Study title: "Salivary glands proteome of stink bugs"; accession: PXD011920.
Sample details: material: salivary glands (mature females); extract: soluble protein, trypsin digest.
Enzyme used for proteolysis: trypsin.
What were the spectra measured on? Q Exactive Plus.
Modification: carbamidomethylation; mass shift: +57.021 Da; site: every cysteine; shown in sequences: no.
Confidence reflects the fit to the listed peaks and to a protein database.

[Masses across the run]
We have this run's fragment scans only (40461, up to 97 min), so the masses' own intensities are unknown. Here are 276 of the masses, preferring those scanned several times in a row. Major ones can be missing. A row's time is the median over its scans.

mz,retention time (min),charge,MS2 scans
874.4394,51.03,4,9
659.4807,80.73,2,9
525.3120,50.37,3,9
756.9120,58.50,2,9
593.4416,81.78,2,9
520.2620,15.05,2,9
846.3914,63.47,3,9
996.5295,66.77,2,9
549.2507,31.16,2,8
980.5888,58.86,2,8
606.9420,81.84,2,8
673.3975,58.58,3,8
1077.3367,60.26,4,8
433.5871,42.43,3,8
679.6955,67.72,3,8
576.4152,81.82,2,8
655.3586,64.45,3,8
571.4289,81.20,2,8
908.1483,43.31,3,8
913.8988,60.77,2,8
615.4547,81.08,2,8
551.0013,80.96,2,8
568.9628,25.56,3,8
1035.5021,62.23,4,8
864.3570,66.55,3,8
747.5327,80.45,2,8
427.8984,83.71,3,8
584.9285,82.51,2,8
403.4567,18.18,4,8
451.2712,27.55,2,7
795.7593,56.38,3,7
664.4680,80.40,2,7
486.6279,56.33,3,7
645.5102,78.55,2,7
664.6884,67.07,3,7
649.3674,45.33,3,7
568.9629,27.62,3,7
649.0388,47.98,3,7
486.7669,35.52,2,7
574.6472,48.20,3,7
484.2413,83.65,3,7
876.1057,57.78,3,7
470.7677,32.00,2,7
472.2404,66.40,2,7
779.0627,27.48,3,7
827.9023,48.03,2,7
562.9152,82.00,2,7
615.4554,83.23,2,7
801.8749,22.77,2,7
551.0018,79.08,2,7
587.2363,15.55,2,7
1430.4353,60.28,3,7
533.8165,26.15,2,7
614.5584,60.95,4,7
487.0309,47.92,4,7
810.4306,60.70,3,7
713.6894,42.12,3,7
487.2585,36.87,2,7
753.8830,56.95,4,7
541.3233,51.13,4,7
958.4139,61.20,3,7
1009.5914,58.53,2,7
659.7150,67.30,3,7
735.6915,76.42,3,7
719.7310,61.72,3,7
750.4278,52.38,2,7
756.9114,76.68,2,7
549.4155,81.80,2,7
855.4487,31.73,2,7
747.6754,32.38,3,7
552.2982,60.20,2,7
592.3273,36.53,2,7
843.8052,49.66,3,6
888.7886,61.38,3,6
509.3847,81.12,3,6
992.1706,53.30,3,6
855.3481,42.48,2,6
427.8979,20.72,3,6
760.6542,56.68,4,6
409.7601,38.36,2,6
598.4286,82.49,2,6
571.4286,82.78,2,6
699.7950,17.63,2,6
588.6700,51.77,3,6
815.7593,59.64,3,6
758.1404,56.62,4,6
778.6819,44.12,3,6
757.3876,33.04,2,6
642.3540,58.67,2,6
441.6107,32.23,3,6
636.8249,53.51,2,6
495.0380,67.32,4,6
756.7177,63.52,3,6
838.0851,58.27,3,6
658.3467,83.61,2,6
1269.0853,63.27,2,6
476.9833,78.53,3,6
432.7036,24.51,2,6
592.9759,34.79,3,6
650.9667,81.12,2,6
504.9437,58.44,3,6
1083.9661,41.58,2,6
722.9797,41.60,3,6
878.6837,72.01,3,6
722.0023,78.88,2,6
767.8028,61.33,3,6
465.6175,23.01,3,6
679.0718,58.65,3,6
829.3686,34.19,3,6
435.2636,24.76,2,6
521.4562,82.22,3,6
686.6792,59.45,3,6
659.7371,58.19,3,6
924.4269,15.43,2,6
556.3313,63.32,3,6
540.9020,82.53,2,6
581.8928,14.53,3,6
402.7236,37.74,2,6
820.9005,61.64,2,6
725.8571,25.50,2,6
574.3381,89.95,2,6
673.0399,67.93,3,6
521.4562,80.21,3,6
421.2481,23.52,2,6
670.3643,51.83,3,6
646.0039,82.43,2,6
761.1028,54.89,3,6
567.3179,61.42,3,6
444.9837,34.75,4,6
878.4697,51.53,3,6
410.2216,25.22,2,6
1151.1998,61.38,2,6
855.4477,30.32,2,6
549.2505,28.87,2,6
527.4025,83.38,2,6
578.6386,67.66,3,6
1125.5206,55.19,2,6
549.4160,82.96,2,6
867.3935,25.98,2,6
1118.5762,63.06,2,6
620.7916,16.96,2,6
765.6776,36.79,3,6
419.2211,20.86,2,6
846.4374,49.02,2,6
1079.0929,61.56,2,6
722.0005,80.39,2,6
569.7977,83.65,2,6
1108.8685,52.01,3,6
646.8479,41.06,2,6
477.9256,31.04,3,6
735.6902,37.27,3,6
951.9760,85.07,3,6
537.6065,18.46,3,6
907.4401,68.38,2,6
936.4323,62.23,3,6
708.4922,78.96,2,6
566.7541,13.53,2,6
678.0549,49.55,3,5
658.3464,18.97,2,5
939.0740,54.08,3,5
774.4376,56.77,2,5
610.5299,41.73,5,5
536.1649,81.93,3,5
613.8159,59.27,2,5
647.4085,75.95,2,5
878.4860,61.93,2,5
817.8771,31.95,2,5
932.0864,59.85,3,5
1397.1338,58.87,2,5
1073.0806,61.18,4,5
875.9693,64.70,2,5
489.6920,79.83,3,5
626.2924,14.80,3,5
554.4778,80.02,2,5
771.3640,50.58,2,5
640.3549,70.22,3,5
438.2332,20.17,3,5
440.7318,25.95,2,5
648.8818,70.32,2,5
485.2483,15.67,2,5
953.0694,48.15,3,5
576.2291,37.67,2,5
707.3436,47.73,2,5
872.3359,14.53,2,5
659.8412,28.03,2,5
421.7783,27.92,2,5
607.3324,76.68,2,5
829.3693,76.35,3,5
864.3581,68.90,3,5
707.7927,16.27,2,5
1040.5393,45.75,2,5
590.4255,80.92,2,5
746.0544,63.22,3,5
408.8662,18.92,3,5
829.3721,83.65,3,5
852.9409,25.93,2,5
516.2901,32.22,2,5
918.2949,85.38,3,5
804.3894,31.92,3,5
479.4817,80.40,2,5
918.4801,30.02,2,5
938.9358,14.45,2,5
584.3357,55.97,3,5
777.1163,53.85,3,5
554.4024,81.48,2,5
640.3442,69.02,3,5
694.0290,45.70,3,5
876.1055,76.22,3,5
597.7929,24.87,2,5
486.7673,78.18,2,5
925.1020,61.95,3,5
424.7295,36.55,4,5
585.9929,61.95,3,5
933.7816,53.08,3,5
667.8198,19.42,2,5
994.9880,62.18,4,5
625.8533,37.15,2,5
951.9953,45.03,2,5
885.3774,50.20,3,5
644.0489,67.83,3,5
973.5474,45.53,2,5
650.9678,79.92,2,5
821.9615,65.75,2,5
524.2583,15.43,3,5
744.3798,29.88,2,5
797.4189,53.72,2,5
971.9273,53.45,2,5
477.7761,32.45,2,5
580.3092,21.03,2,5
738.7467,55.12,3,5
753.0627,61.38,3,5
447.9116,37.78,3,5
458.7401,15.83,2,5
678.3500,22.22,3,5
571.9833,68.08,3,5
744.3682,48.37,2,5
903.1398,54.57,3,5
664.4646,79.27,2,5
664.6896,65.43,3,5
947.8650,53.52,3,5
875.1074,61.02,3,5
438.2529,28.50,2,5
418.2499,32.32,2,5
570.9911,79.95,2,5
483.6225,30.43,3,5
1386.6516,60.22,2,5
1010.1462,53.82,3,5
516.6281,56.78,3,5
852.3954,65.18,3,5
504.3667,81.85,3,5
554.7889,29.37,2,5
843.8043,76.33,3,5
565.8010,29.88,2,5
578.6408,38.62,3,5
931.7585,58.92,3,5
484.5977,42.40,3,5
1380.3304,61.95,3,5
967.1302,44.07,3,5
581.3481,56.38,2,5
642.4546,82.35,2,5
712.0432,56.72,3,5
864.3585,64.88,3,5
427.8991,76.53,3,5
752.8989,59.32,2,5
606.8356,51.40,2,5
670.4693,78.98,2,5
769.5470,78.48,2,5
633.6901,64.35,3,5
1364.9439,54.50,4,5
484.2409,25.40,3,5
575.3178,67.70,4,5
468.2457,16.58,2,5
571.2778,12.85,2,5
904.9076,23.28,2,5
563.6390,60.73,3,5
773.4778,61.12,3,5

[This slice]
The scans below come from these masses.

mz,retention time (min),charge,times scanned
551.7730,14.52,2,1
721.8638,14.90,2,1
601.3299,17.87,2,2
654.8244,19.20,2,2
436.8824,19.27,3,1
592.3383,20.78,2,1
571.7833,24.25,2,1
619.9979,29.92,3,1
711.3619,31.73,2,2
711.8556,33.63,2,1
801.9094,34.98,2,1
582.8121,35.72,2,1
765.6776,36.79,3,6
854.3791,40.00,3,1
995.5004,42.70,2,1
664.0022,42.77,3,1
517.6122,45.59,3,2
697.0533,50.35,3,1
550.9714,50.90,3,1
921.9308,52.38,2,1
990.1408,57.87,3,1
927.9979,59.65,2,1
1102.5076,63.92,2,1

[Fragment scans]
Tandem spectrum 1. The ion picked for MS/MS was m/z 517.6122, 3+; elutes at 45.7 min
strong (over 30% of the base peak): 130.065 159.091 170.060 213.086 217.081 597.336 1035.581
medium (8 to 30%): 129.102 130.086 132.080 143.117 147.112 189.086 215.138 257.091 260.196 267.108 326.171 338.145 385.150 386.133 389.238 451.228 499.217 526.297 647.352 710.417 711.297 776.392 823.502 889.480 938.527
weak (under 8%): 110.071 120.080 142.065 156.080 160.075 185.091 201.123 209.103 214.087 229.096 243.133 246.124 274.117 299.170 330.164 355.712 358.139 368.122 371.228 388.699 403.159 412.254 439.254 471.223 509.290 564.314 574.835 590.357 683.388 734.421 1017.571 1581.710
Fragment assignments: Imm-H 110.071, y1-H2O 129.102, y1-NH3 130.086, y1 147.112, Imm-W 159.091, internal PD-CO 185.091, internal SE-CO 189.086, internal AH 209.103, internal PD 213.086, internal EI-CO 215.138, internal SE 217.081, internal EI 243.133, a2 246.124, y2 260.196, internal HE 267.108, b2 274.117, y5 2+ 299.170, internal IPD 326.171, internal SEI 330.164, internal AHE 338.145, y6 2+ 355.712, y3-H2O 371.228, b3-H2O 385.150, y3 389.238, b3 403.159, y7 2+ 412.254, internal IPDL 439.254, internal LAHE 451.228, y9-H2O 2+ 509.290, y4 526.297, y10 2+ 574.835, y5 597.336, internal PDLLAH 647.352, y6 710.417, y7 823.502, y8 938.527, y9-H2O 1017.571, y9 1035.581
Sequence: WSEIPDLLAHEIK
Estimated confidence: almost certain
Competing matches: none in contention

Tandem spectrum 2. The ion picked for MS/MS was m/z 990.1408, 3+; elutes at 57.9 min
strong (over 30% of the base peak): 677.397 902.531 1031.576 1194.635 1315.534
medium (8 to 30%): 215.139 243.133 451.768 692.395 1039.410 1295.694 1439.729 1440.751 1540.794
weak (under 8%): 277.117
Fragment assignments: a2 215.139, b2 243.133, internal EF 277.117, y8 2+ 451.768, y6 692.395, y8 902.531, y9 1031.576, b10 1039.410, y10 1194.635, y11 1295.694, b12 1315.534, y13 1439.729, y14 1540.794
Sequence: IEGSDSSFSEFEITGSTYEPIGDIFLK
Estimated confidence: highly likely
Competing matches: none in contention

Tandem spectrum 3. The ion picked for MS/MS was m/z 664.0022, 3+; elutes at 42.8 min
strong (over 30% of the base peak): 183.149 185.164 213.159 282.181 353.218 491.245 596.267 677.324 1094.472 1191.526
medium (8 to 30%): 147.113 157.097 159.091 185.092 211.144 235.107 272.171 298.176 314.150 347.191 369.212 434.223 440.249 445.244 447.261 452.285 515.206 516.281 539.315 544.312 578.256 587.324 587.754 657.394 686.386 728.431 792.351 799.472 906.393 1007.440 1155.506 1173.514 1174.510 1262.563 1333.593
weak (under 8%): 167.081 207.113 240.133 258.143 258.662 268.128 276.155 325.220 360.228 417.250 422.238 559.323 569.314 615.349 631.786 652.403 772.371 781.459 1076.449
Fragment assignments: y1 147.113, internal SP-CO 157.097, Imm-W 159.091, internal SP-H2O 167.081, internal PI-CO 183.149, internal SP 185.092, a2 185.164, internal FS-CO 207.113, internal PI 211.144, b2 213.159, internal FS 235.107, internal AAP 240.133, y2-H2O 258.143, y2 276.155, internal PIA 282.181, internal SPI 298.176, y3 347.191, internal PIAA 353.218, b3 360.228, internal SPIA 369.212, y4 434.223, internal IFSP 445.244, b4 447.261, y5 491.245, internal PSTND 515.206, b5 544.312, y11-NH3 2+ 587.754, y11 2+ 596.267, y12 2+ 631.786, b6 657.394, y6 677.324, b7 728.431, y15 2+ 772.371, b8-H2O 781.459, y7 792.351, b8 799.472, y8 906.393, y9 1007.440, y10 1094.472, y11-H2O 1173.514, y11-H2O isotope 1174.510, y11 1191.526, y12 1262.563, y13 1333.593
Sequence: VIFSPIAAPSTNDWGSAEK
Estimated confidence: almost certain
Competing matches: none in contention

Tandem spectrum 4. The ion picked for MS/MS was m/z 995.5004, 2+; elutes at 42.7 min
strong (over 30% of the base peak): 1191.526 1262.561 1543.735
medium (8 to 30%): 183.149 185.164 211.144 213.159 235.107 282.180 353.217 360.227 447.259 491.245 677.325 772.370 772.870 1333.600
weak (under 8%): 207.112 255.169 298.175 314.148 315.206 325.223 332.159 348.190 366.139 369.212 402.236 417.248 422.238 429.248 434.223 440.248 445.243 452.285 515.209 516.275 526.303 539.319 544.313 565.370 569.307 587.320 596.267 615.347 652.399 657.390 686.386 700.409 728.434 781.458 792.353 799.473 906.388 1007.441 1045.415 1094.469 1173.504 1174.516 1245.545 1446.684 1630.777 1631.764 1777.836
The same neutral mass as scan 3, in a different charge state and at about the same time. Recurring here: that scan's y8, y9, y10, y11, y11 2+, y12, y13 and y15 2+.
Fragment assignments: internal PI-CO 183.149, a2 185.164, internal FS-CO 207.112, internal PI 211.144, b2 213.159, internal FS 235.107, internal PIA 282.180, internal SPI 298.175, internal FSP-H2O 314.148, internal FSP 332.159, internal IFS 348.190, internal PIAA 353.217, b3 360.227, internal SPIA 369.212, b4-H2O 429.248, y4 434.223, internal IFSP 445.243, b4 447.259, y5 491.245, internal PSTND 515.209, b5-H2O 526.303, b5 544.313, y11 2+ 596.267, b6 657.390, y6 677.325, b7 728.434, y15 2+ 772.370, y15 2+ isotope 772.870, b8-H2O 781.458, y7 792.353, b8 799.473, y8 906.388, y9 1007.441, y10 1094.469, y11-H2O 1173.504, y11-H2O isotope 1174.516, y11 1191.526, y12-NH3 1245.545, y12 1262.561, y13 1333.600, y14 1446.684, y15 1543.735, y16 1630.777, y17 1777.836
Sequence: VIFSPIAAPSTNDWGSAEK
Estimated confidence: almost certain
Competing matches: none in contention

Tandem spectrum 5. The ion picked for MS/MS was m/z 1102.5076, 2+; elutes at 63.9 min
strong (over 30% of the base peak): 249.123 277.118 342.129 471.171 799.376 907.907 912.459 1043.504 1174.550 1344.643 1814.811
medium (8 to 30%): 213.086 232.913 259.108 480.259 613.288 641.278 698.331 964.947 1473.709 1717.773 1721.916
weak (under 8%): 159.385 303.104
Fragment assignments: internal PD 213.086, a2 249.123, b2-H2O 259.108, b2 277.118, internal PDE 342.129, internal PDEE 471.171, y4 480.259, internal PDEEGL 641.278, y6 698.331, y7 799.376, y16 2+ 907.907, y8 912.459, y9 1043.504, y10 1174.550, y12 1344.643, y13 1473.709, y15 1717.773, y16 1814.811
Sequence: EFIPDEEGLMMLTSMGFTR
Estimated confidence: almost certain
Competing matches: none in contention

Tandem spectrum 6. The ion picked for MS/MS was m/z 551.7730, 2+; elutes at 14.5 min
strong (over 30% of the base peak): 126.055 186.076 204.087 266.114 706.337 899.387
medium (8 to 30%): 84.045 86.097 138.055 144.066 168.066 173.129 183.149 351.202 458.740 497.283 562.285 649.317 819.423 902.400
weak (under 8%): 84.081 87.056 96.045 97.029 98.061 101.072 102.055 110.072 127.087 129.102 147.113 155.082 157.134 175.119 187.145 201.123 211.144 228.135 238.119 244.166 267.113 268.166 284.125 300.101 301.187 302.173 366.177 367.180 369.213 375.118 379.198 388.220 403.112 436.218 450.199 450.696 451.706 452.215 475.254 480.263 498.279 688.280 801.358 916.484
Fragment assignments: Imm-E-H2O 84.045, Imm-K-NH3 84.081, Imm-L/I 86.097, a1 102.055, y1-H2O 129.102, y1 147.113, y2 244.166, b3-H2O 266.114, internal GPL 268.166, b3 284.125, y3 301.187, b4-H2O 379.198, y4 388.220, b5-H2O 436.218, y10 2+ 458.740, y5 475.254, y6 562.285, y7 649.317, y8 706.337, y9 819.423, y10 916.484
Sequence: EGPLGSSSSGPK
Estimated confidence: almost certain
Competing matches: none in contention

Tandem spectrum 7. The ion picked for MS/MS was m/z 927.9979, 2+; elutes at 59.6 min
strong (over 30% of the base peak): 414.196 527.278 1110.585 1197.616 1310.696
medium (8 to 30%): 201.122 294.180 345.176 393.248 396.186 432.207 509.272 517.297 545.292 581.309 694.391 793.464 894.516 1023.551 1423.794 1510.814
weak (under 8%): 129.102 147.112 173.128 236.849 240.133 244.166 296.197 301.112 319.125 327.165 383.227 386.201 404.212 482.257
Fragment assignments: y1-H2O 129.102, y1 147.112, a2 173.128, b2 201.122, b3-H2O 240.133, y2 294.180, internal SGSS 319.125, b4-H2O 327.165, b4 345.176, y3 393.248, a5 404.212, b5-H2O 414.196, b5 432.207, a6 517.297, b6-H2O 527.278, b6 545.292, y5 581.309, y6 694.391, y7 793.464, y8 894.516, y9 1023.551, y10 1110.585, y11 1197.616, y12 1310.696, y13 1423.794, y14 1510.814
Sequence: ISGSSILSSETVLGMVFK
Estimated confidence: almost certain
Competing matches: none in contention

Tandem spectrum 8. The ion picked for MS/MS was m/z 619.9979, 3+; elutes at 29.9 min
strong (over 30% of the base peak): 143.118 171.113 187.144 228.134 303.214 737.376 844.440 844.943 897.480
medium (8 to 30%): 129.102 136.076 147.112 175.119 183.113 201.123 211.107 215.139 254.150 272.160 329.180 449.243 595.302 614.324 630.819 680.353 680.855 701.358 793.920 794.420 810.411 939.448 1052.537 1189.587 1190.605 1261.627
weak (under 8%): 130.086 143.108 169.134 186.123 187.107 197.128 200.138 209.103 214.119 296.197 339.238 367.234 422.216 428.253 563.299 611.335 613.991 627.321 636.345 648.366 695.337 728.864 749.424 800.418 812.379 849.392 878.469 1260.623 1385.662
Fragment assignments: Imm-Y 136.076, a2 143.118, b2 171.113, y1 175.119, internal NV-CO 186.123, internal IT-CO 187.144, internal IT-H2O 197.128, internal IN-CO 200.138, internal AH 209.103, internal NV 214.119, internal IT 215.139, internal IN 228.134, b3-H2O 254.150, b3 272.160, y2 303.214, internal TIN 329.180, b4-H2O 367.234, internal NVAH 422.216, internal TINV 428.253, y14 3+ 563.299, y9 2+ 595.302, precursor-H2O 3+ 613.991, precursor-NH3 3+ 614.324, y10 2+ 630.819, y11 2+ 680.353, y11 2+ isotope 680.855, y12-NH3 2+ 728.864, y12 2+ 737.376, y13 2+ 793.920, y13 2+ isotope 794.420, y6 810.411, y14 2+ 844.440, y14 2+ isotope 844.943, y7 939.448, y8 1052.537, y9 1189.587, y10 1260.623
Sequence: GITINVAHIEYQTDKR
Estimated confidence: almost certain
Competing matches: none in contention

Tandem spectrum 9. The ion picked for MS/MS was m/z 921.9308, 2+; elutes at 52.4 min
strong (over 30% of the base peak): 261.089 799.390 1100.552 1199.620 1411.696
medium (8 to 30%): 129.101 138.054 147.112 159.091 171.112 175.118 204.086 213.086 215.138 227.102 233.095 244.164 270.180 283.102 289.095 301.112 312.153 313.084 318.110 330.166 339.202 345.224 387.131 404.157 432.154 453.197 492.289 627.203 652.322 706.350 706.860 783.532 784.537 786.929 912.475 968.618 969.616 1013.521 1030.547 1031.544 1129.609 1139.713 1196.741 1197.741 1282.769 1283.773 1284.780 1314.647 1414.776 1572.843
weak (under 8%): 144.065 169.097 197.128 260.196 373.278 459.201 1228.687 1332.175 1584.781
Fragment assignments: y1 175.118, internal TL-H2O 197.128, internal PD 213.086, internal TL 215.138, a2 233.095, b2 261.089, internal EGN-H2O 283.102, internal EGN 301.112, internal PDV 312.153, b3 318.110, y3 345.224, a4 404.157, b4 432.154, y4 492.289, b6-NH3 627.203, y5 652.322, y12 2+ 706.350, y6 799.390, y7 912.475, y8 1013.521, y9 1100.552, y10 1199.620, y11 1314.647, y12 1411.696
Sequence: MEGNPDVSTLFCFAVR
Estimated confidence: almost certain
Competing matches: none in contention
Further peaks fit a co-eluting peptide: VAVCGASGGIGQPLSLLLK [z=2] - y1 147.112, b2 171.112, y2 260.196, b3 270.180, y3 373.278, y7 783.532, y13 1282.769

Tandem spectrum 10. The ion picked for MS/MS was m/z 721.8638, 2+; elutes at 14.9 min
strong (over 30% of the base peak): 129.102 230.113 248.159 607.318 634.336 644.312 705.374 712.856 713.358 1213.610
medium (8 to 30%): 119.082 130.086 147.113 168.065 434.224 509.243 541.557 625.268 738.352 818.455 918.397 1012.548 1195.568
Fragment assignments: none made
Sequence: unassigned

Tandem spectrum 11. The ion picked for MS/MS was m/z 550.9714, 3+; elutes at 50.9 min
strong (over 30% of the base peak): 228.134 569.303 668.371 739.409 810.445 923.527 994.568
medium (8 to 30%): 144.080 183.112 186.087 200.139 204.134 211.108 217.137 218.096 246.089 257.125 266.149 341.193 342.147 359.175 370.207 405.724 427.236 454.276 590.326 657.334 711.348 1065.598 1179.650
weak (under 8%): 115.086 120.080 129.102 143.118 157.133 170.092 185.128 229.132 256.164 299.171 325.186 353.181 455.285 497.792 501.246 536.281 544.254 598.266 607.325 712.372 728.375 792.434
Fragment assignments: y1-H2O 129.102, internal AL-CO 157.133, internal AL 185.128, internal NA 186.087, a2 200.139, y2 204.134, b2-NH3 211.108, internal NM-CO 218.096, b2 228.134, internal NM 246.089, internal AAL 256.164, internal NAA 257.125, internal LNA 299.171, y3 341.193, b3-NH3 342.147, b3 359.175, y7 2+ 370.207, y8 2+ 405.724, y4 454.276, y10 2+ 497.792, y5 569.303, y12 2+ 590.326, b6 657.334, y6 668.371, b7-NH3 711.348, b7 728.375, y7 739.409, y8-H2O 792.434, y8 810.445, y9 923.527, y10 994.568, y11 1065.598, y12 1179.650
Sequence: LNMLNAALAAVDLHGK
Estimated confidence: almost certain
Competing matches: none in contention

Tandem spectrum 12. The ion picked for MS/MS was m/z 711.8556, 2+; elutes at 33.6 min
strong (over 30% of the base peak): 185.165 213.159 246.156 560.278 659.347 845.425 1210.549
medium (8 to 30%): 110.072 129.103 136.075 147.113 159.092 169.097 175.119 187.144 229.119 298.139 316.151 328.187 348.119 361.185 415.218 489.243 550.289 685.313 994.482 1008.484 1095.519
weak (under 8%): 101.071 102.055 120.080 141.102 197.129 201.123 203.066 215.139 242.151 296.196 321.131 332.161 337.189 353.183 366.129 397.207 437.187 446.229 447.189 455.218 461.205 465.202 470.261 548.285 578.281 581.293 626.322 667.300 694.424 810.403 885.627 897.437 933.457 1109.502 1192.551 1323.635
Fragment assignments: Imm-Q 101.071, Imm-Y 136.075, Imm-W 159.092, y1 175.119, a2 185.165, internal LN[+0.9840]-CO 201.123, internal N[+0.9840]S 203.066, b2 213.159, internal LN[+0.9840] 229.119, y2 246.156, internal LN[+0.9840]S-H2O 298.139, internal LN[+0.9840]S 316.151, b3 328.187, internal N[+0.9840]SY-H2O 348.119, y3 361.185, internal N[+0.9840]SY 366.129, b4-H2O 397.207, b4 415.218, y4 489.243, a5 550.289, y5 560.278, b5 578.281, y6 659.347, y7 845.425, y8 1008.484, y9 1095.519, y10 1210.549, y11 1323.635
Sequence: VLN[+0.9840]SYWVAQDAR
Estimated confidence: almost certain
Competing matches: none in contention

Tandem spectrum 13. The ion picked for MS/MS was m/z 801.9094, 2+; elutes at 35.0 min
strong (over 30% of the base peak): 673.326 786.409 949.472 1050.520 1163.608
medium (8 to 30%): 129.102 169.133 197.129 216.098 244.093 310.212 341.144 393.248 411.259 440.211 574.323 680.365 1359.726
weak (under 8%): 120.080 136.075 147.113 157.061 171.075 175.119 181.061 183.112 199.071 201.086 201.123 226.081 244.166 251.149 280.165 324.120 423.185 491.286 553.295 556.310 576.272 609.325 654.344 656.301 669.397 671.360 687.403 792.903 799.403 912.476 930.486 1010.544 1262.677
Fragment assignments: Imm-Y 136.075, internal PV-CO 169.133, y1 175.119, internal PV 197.129, a2 216.098, b2-H2O 226.081, b2 244.093, internal PVL 310.212, b3-NH3 324.120, b3 341.144, internal PVLT 411.259, b4-NH3 423.185, b4 440.211, internal LTYL 491.286, b5 553.295, internal PVLTY 574.323, y5 576.272, b6 654.344, y6-NH3 656.301, y12-H2O 2+ 671.360, y6 673.326, y12 2+ 680.365, internal PVLTYL 687.403, y7 786.409, precursor-H2O 2+ 792.903, b7-H2O 799.403, b8-H2O 912.476, b8 930.486, y8 949.472, y9 1050.520, y10 1163.608, y11 1262.677, y12 1359.726
Sequence: NEPVLTYLPGSQER
Estimated confidence: almost certain
Competing matches: none in contention

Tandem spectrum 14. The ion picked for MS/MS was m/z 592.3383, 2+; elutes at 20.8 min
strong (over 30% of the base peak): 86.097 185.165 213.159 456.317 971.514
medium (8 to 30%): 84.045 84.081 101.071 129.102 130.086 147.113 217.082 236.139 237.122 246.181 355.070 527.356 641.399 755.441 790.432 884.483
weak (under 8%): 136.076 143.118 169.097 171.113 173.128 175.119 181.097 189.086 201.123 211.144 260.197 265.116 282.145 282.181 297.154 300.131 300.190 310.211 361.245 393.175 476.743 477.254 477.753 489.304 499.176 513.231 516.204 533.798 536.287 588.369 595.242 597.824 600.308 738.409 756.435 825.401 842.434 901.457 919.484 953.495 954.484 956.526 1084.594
Fragment assignments: Imm-E-H2O 84.045, Imm-K-NH3 84.081, Imm-L/I 86.097, y1-H2O 129.102, y1-NH3 130.086, y1 147.113, internal AP 169.097, internal LS-CO 173.128, a2 185.165, internal SE-CO 189.086, internal LS 201.123, internal PI 211.144, b2 213.159, internal SE 217.082, y2 246.181, b3-H2O 282.181, internal NNA 300.131, b3 300.190, internal PIV 310.211, y4 456.317, y9-H2O 2+ 477.254, y5 527.356, y10-H2O 2+ 533.798, y6 641.399, y7-NH3 738.409, y7 755.441, b8 825.401, y8 884.483, y9-H2O 953.495, y9-NH3 954.484, y9 971.514, y10 1084.594
Sequence: VLSENNAPIVK
Estimated confidence: almost certain
Competing matches: none in contention

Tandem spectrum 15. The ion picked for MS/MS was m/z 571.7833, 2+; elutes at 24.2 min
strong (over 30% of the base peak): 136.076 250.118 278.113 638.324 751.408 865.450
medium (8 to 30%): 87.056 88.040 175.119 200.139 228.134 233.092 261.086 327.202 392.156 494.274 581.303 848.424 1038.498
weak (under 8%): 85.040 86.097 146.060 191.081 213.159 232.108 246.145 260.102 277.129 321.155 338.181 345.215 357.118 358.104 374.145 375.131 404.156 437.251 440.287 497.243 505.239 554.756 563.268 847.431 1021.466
Fragment assignments: Imm-L/I 86.097, a1 87.056, Imm-Y 136.076, y1 175.119, internal NL-CO 200.139, internal NL 228.134, a2 250.118, b2-H2O 260.102, b2-NH3 261.086, b2 278.113, y2-NH3 321.155, y2 338.181, b3-H2O 374.145, b3-NH3 375.131, b3 392.156, y3 437.251, y4 494.274, b4 505.239, precursor-NH3 2+ 563.268, y5 581.303, y6 638.324, y7 751.408, y8-NH3 848.424, y8 865.450
Sequence: NYNLGSGVYR
Estimated confidence: almost certain
Competing matches: none in contention

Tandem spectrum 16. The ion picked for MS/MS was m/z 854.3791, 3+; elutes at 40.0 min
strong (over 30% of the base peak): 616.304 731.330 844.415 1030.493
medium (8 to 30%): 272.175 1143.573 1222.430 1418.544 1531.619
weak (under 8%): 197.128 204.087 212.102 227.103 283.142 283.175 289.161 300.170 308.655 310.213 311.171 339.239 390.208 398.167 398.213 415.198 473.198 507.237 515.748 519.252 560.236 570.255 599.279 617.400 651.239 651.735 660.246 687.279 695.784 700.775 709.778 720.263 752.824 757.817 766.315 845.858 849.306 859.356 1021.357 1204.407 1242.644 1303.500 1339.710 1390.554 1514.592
Fragment assignments: internal PV 197.128, internal GGP 212.102, internal PE 227.103, internal IW-CO 272.175, y2 289.161, internal IW 300.170, y5 2+ 308.655, internal PVI 310.213, internal GGPV 311.171, y3 390.208, internal WLD 415.198, b4 473.198, y8-NH3 2+ 507.237, y8 2+ 515.748, y4 519.252, b5 560.236, y5-NH3 599.279, y5 616.304, b13-H2O 2+ 651.239, b13-NH3 2+ 651.735, b13 2+ 660.246, b14-H2O 2+ 700.775, b14 2+ 709.778, b6 720.263, y6 731.330, b15-NH3 2+ 757.817, b15 2+ 766.315, y7 844.415, b7 849.306, b16 2+ 859.356, b9 1021.357, y8 1030.493, y9 1143.573, b12-H2O 1204.407, b12 1222.430, y10 1242.644, y11 1339.710, a14 1390.554, b14 1418.544, b15-NH3 1514.592, b15 1531.619
Sequence: DNKDSCEGDSGGPVIWLDPETNR
Estimated confidence: almost certain
Competing matches: none in contention

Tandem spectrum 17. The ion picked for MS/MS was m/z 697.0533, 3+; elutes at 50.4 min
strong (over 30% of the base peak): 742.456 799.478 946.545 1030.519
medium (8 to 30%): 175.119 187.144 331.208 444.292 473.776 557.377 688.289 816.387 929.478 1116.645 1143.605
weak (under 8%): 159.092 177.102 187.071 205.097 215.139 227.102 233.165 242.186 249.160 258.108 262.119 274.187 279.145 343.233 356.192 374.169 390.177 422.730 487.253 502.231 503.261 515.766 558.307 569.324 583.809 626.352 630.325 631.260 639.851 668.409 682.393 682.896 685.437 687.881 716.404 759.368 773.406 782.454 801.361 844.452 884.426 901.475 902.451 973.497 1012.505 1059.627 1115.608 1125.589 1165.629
Fragment assignments: y1 175.119, internal FG-CO 177.102, internal EG 187.071, a2 187.144, internal FG 205.097, b2 215.139, internal PE 227.102, internal LK 242.186, internal GAE 258.108, internal FGG 262.119, y2 274.187, y3 331.208, b3 343.233, internal GGQL 356.192, internal PEF 374.169, internal FGGQ 390.177, b8 2+ 422.730, y4 444.292, y9 2+ 473.776, b9 2+ 487.253, internal PEFGA 502.231, b10 2+ 515.766, y5 557.377, b5 569.324, y6-NH3 668.409, y6 685.437, y7 742.456, y8-NH3 782.454, y8 799.478, b8 844.452, y9 946.545, b9 973.497, b10-H2O 1012.505, b10 1030.519, y10 1059.627, a11 1115.608, y11 1116.645, b11-H2O 1125.589, b11 1143.605
Sequence: TLKPEFGAEGIFGGQLLGVR
Estimated confidence: almost certain
Competing matches: none in contention

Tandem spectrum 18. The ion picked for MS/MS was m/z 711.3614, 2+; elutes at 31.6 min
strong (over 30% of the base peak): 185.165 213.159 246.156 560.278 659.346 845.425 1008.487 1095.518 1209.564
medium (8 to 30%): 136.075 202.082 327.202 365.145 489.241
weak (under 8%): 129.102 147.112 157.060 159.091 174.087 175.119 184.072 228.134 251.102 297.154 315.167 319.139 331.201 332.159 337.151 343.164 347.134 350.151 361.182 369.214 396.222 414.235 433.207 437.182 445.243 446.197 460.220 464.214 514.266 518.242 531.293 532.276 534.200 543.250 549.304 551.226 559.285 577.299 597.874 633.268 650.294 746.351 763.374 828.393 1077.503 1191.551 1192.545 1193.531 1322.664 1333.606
Compared with scan 12, the neutral mass is about 0.99 Da lighter. The peaks in common include scan 12's y2, y3, y4, y5, y6, y7, y8 and y9. Moved by the same mass: that scan's b3 to 327.202, b4 to 414.235, b5 to 577.299, y10 to 1209.564.
Fragment assignments: Imm-Y 136.075, Imm-W 159.091, internal NS-CO 174.087, y1 175.119, internal NS-H2O 184.072, a2 185.165, internal NS 202.082, b2 213.159, internal LN 228.134, y2 246.156, internal SY 251.102, internal LNS-H2O 297.154, internal LNS 315.167, b3 327.202, internal NSY-H2O 347.134, internal YW 350.151, y3 361.182, internal NSY 365.145, b4-H2O 396.222, b4 414.235, internal SYW 437.182, y4 489.241, y5-NH3 543.250, a5 549.304, internal NSYW 551.226, b5-H2O 559.285, y5 560.278, b5 577.299, y6 659.346, b6-NH3 746.351, b6 763.374, y7-NH3 828.393, y7 845.425, y8 1008.487, y9-H2O 1077.503, y9 1095.518, y10-H2O 1191.551, y10-NH3 1192.545, y10 1209.564
Sequence: VLNSYWVAQDAR
Estimated confidence: almost certain
Competing matches: none in contention

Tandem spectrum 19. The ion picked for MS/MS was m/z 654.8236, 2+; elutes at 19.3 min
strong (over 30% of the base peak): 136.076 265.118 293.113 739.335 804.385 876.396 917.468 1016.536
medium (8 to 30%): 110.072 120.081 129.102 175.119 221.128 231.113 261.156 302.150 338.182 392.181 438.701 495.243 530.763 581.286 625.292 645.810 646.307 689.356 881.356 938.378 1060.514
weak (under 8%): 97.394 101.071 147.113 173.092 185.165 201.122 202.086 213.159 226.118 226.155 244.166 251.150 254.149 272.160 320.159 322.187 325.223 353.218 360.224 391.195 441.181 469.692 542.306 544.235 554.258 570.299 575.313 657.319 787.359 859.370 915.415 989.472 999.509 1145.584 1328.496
Fragment assignments: Imm-H 110.072, Imm-F 120.081, Imm-Y 136.076, y1 175.119, a2 221.128, b2-H2O 231.113, b3-H2O 302.150, b3 320.159, internal ALH 322.187, y3 391.195, y7 2+ 438.701, y8 2+ 495.243, y9 2+ 530.763, a5 542.306, y4 554.258, b5 570.299, y10 2+ 581.286, y5 625.292, precursor-H2O 2+ 645.810, precursor-NH3 2+ 646.307, y6 739.335, y7-NH3 859.370, y7 876.396, y8 989.472, y9 1060.514
Sequence: FTALHNAYSER
Estimated confidence: almost certain
Competing matches: none in contention

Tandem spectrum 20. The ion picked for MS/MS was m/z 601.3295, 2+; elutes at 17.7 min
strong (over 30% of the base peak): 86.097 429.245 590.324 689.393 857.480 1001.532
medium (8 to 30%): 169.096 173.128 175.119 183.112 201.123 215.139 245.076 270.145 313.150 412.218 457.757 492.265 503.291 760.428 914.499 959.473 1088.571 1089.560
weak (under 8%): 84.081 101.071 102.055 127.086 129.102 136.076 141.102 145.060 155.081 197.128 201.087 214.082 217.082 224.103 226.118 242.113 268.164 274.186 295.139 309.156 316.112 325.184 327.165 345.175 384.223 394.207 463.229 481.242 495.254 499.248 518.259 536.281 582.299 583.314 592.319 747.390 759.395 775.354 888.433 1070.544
Fragment assignments: Imm-L/I 86.097, Imm-Q 101.071, internal GP-CO 127.086, internal PA-CO 141.102, internal SG 145.060, internal GP 155.081, internal PA 169.096, a2 173.128, y1 175.119, b2-H2O 183.112, b2 201.123, internal SGP-H2O 224.103, internal GPA 226.118, internal SGP 242.113, internal PAV 268.164, b3-H2O 270.145, y2 274.186, internal SGPA 313.150, internal GPAV 325.184, b4-H2O 327.165, b4 345.175, y8 2+ 429.245, y9 2+ 457.757, y10-H2O 2+ 492.265, b6-H2O 495.254, y4 503.291, y5 590.324, precursor-H2O 2+ 592.319, y6 689.393, y7 760.428, y8 857.480, y9 914.499, y10 1001.532, y11 1088.571
Sequence: ISSGPAVSTQVR
Estimated confidence: almost certain
Competing matches: none in contention
Further peaks fit a co-eluting peptide: DEALNNDDLGK [z=2] - b2 245.076, b3 316.112, y7 775.354, y8 888.433, y9 959.473

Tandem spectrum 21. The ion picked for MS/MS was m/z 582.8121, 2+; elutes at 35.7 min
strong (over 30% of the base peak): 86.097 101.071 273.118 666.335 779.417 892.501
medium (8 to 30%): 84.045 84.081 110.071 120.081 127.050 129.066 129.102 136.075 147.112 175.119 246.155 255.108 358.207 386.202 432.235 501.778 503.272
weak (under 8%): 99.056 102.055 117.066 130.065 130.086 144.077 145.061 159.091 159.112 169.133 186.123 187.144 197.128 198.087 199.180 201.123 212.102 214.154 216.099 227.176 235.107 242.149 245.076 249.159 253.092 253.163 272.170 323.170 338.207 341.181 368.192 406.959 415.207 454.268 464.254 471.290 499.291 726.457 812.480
Fragment assignments: Imm-Q-NH3 84.045, Imm-L/I 86.097, Imm-Q 101.071, a2 117.066, b2-H2O 127.050, Imm-Y 136.075, b2 145.061, Imm-W 159.091, y1 175.119, internal SQ-H2O 198.087, internal II-CO 199.180, internal QI-CO 214.154, internal SQ 216.099, internal II 227.176, internal YA 235.107, internal QI 242.149, y2 246.155, b3-H2O 255.108, b3 273.118, a4 358.207, b4-H2O 368.192, b4 386.202, y3-NH3 415.207, y3 432.235, a5 471.290, b5 499.291, y4 503.272, y5 666.335, y6 779.417, y7 892.501
Sequence: GSQIIYAWAR
Estimated confidence: almost certain
Competing matches: none in contention

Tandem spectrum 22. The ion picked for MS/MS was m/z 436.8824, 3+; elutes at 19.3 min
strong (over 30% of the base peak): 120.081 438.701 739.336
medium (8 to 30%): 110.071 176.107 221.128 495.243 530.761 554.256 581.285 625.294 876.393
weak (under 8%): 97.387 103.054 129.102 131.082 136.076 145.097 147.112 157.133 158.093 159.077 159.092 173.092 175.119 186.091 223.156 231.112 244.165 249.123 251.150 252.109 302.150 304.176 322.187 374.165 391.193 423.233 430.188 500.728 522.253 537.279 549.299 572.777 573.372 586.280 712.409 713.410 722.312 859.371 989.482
The same neutral mass as scan 19, at another charge and at about the same time. The peaks in common include scan 19's y5, y6, y7, y7 2+, y8, y8 2+, y9 2+ and y10 2+.
Fragment assignments: Imm-H 110.071, Imm-F 120.081, Imm-Y 136.076, internal TA-CO 145.097, y1-NH3 158.093, internal TA 173.092, y1 175.119, a2 221.128, internal LH-CO 223.156, b2-H2O 231.112, b2 249.123, internal LH 251.150, internal HN 252.109, b3-H2O 302.150, internal ALH 322.187, y3-NH3 374.165, y3 391.193, internal TALH 423.233, y7-NH3 2+ 430.188, y7 2+ 438.701, y8 2+ 495.243, y9-NH3 2+ 522.253, y9 2+ 530.761, y4 554.256, y10-NH3 2+ 572.777, y10 2+ 581.285, y5 625.294, y6-NH3 722.312, y6 739.336, y7-NH3 859.371, y7 876.393, y8 989.482
Sequence: FTALHNAYSER
Estimated confidence: almost certain
Competing matches: none in contention

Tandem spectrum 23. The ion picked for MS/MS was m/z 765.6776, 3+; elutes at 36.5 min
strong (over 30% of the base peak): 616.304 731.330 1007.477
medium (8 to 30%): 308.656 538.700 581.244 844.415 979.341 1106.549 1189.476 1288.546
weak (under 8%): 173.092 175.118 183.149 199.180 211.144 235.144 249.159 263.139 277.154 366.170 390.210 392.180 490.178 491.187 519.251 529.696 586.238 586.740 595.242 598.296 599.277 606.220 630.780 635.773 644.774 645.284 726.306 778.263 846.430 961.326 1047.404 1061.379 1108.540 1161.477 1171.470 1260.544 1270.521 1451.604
Fragment assignments: none made
Sequence: no reliable match

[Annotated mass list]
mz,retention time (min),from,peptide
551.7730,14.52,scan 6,EGPLGSSSSGPK
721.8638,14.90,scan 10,unknown
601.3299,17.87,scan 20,ISSGPAVSTQVR
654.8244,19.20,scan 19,FTALHNAYSER
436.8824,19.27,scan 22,FTALHNAYSER
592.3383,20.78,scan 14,VLSENNAPIVK
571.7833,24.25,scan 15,NYNLGSGVYR
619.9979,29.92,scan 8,GITINVAHIEYQTDKR
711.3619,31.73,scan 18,VLNSYWVAQDAR
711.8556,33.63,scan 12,VLN[+0.9840]SYWVAQDAR
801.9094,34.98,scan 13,NEPVLTYLPGSQER
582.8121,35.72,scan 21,GSQIIYAWAR
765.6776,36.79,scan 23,unknown
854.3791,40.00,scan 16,DNKDSCEGDSGGPVIWLDPETNR
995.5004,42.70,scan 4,VIFSPIAAPSTNDWGSAEK
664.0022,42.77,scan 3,VIFSPIAAPSTNDWGSAEK
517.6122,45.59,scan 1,WSEIPDLLAHEIK
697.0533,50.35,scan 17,TLKPEFGAEGIFGGQLLGVR
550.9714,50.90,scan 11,LNMLNAALAAVDLHGK
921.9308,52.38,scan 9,MEGNPDVSTLFCFAVR
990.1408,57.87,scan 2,IEGSDSSFSEFEITGSTYEPIGDIFLK
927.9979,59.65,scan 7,ISGSSILSSETVLGMVFK
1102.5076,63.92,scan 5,EFIPDEEGLMMLTSMGFTR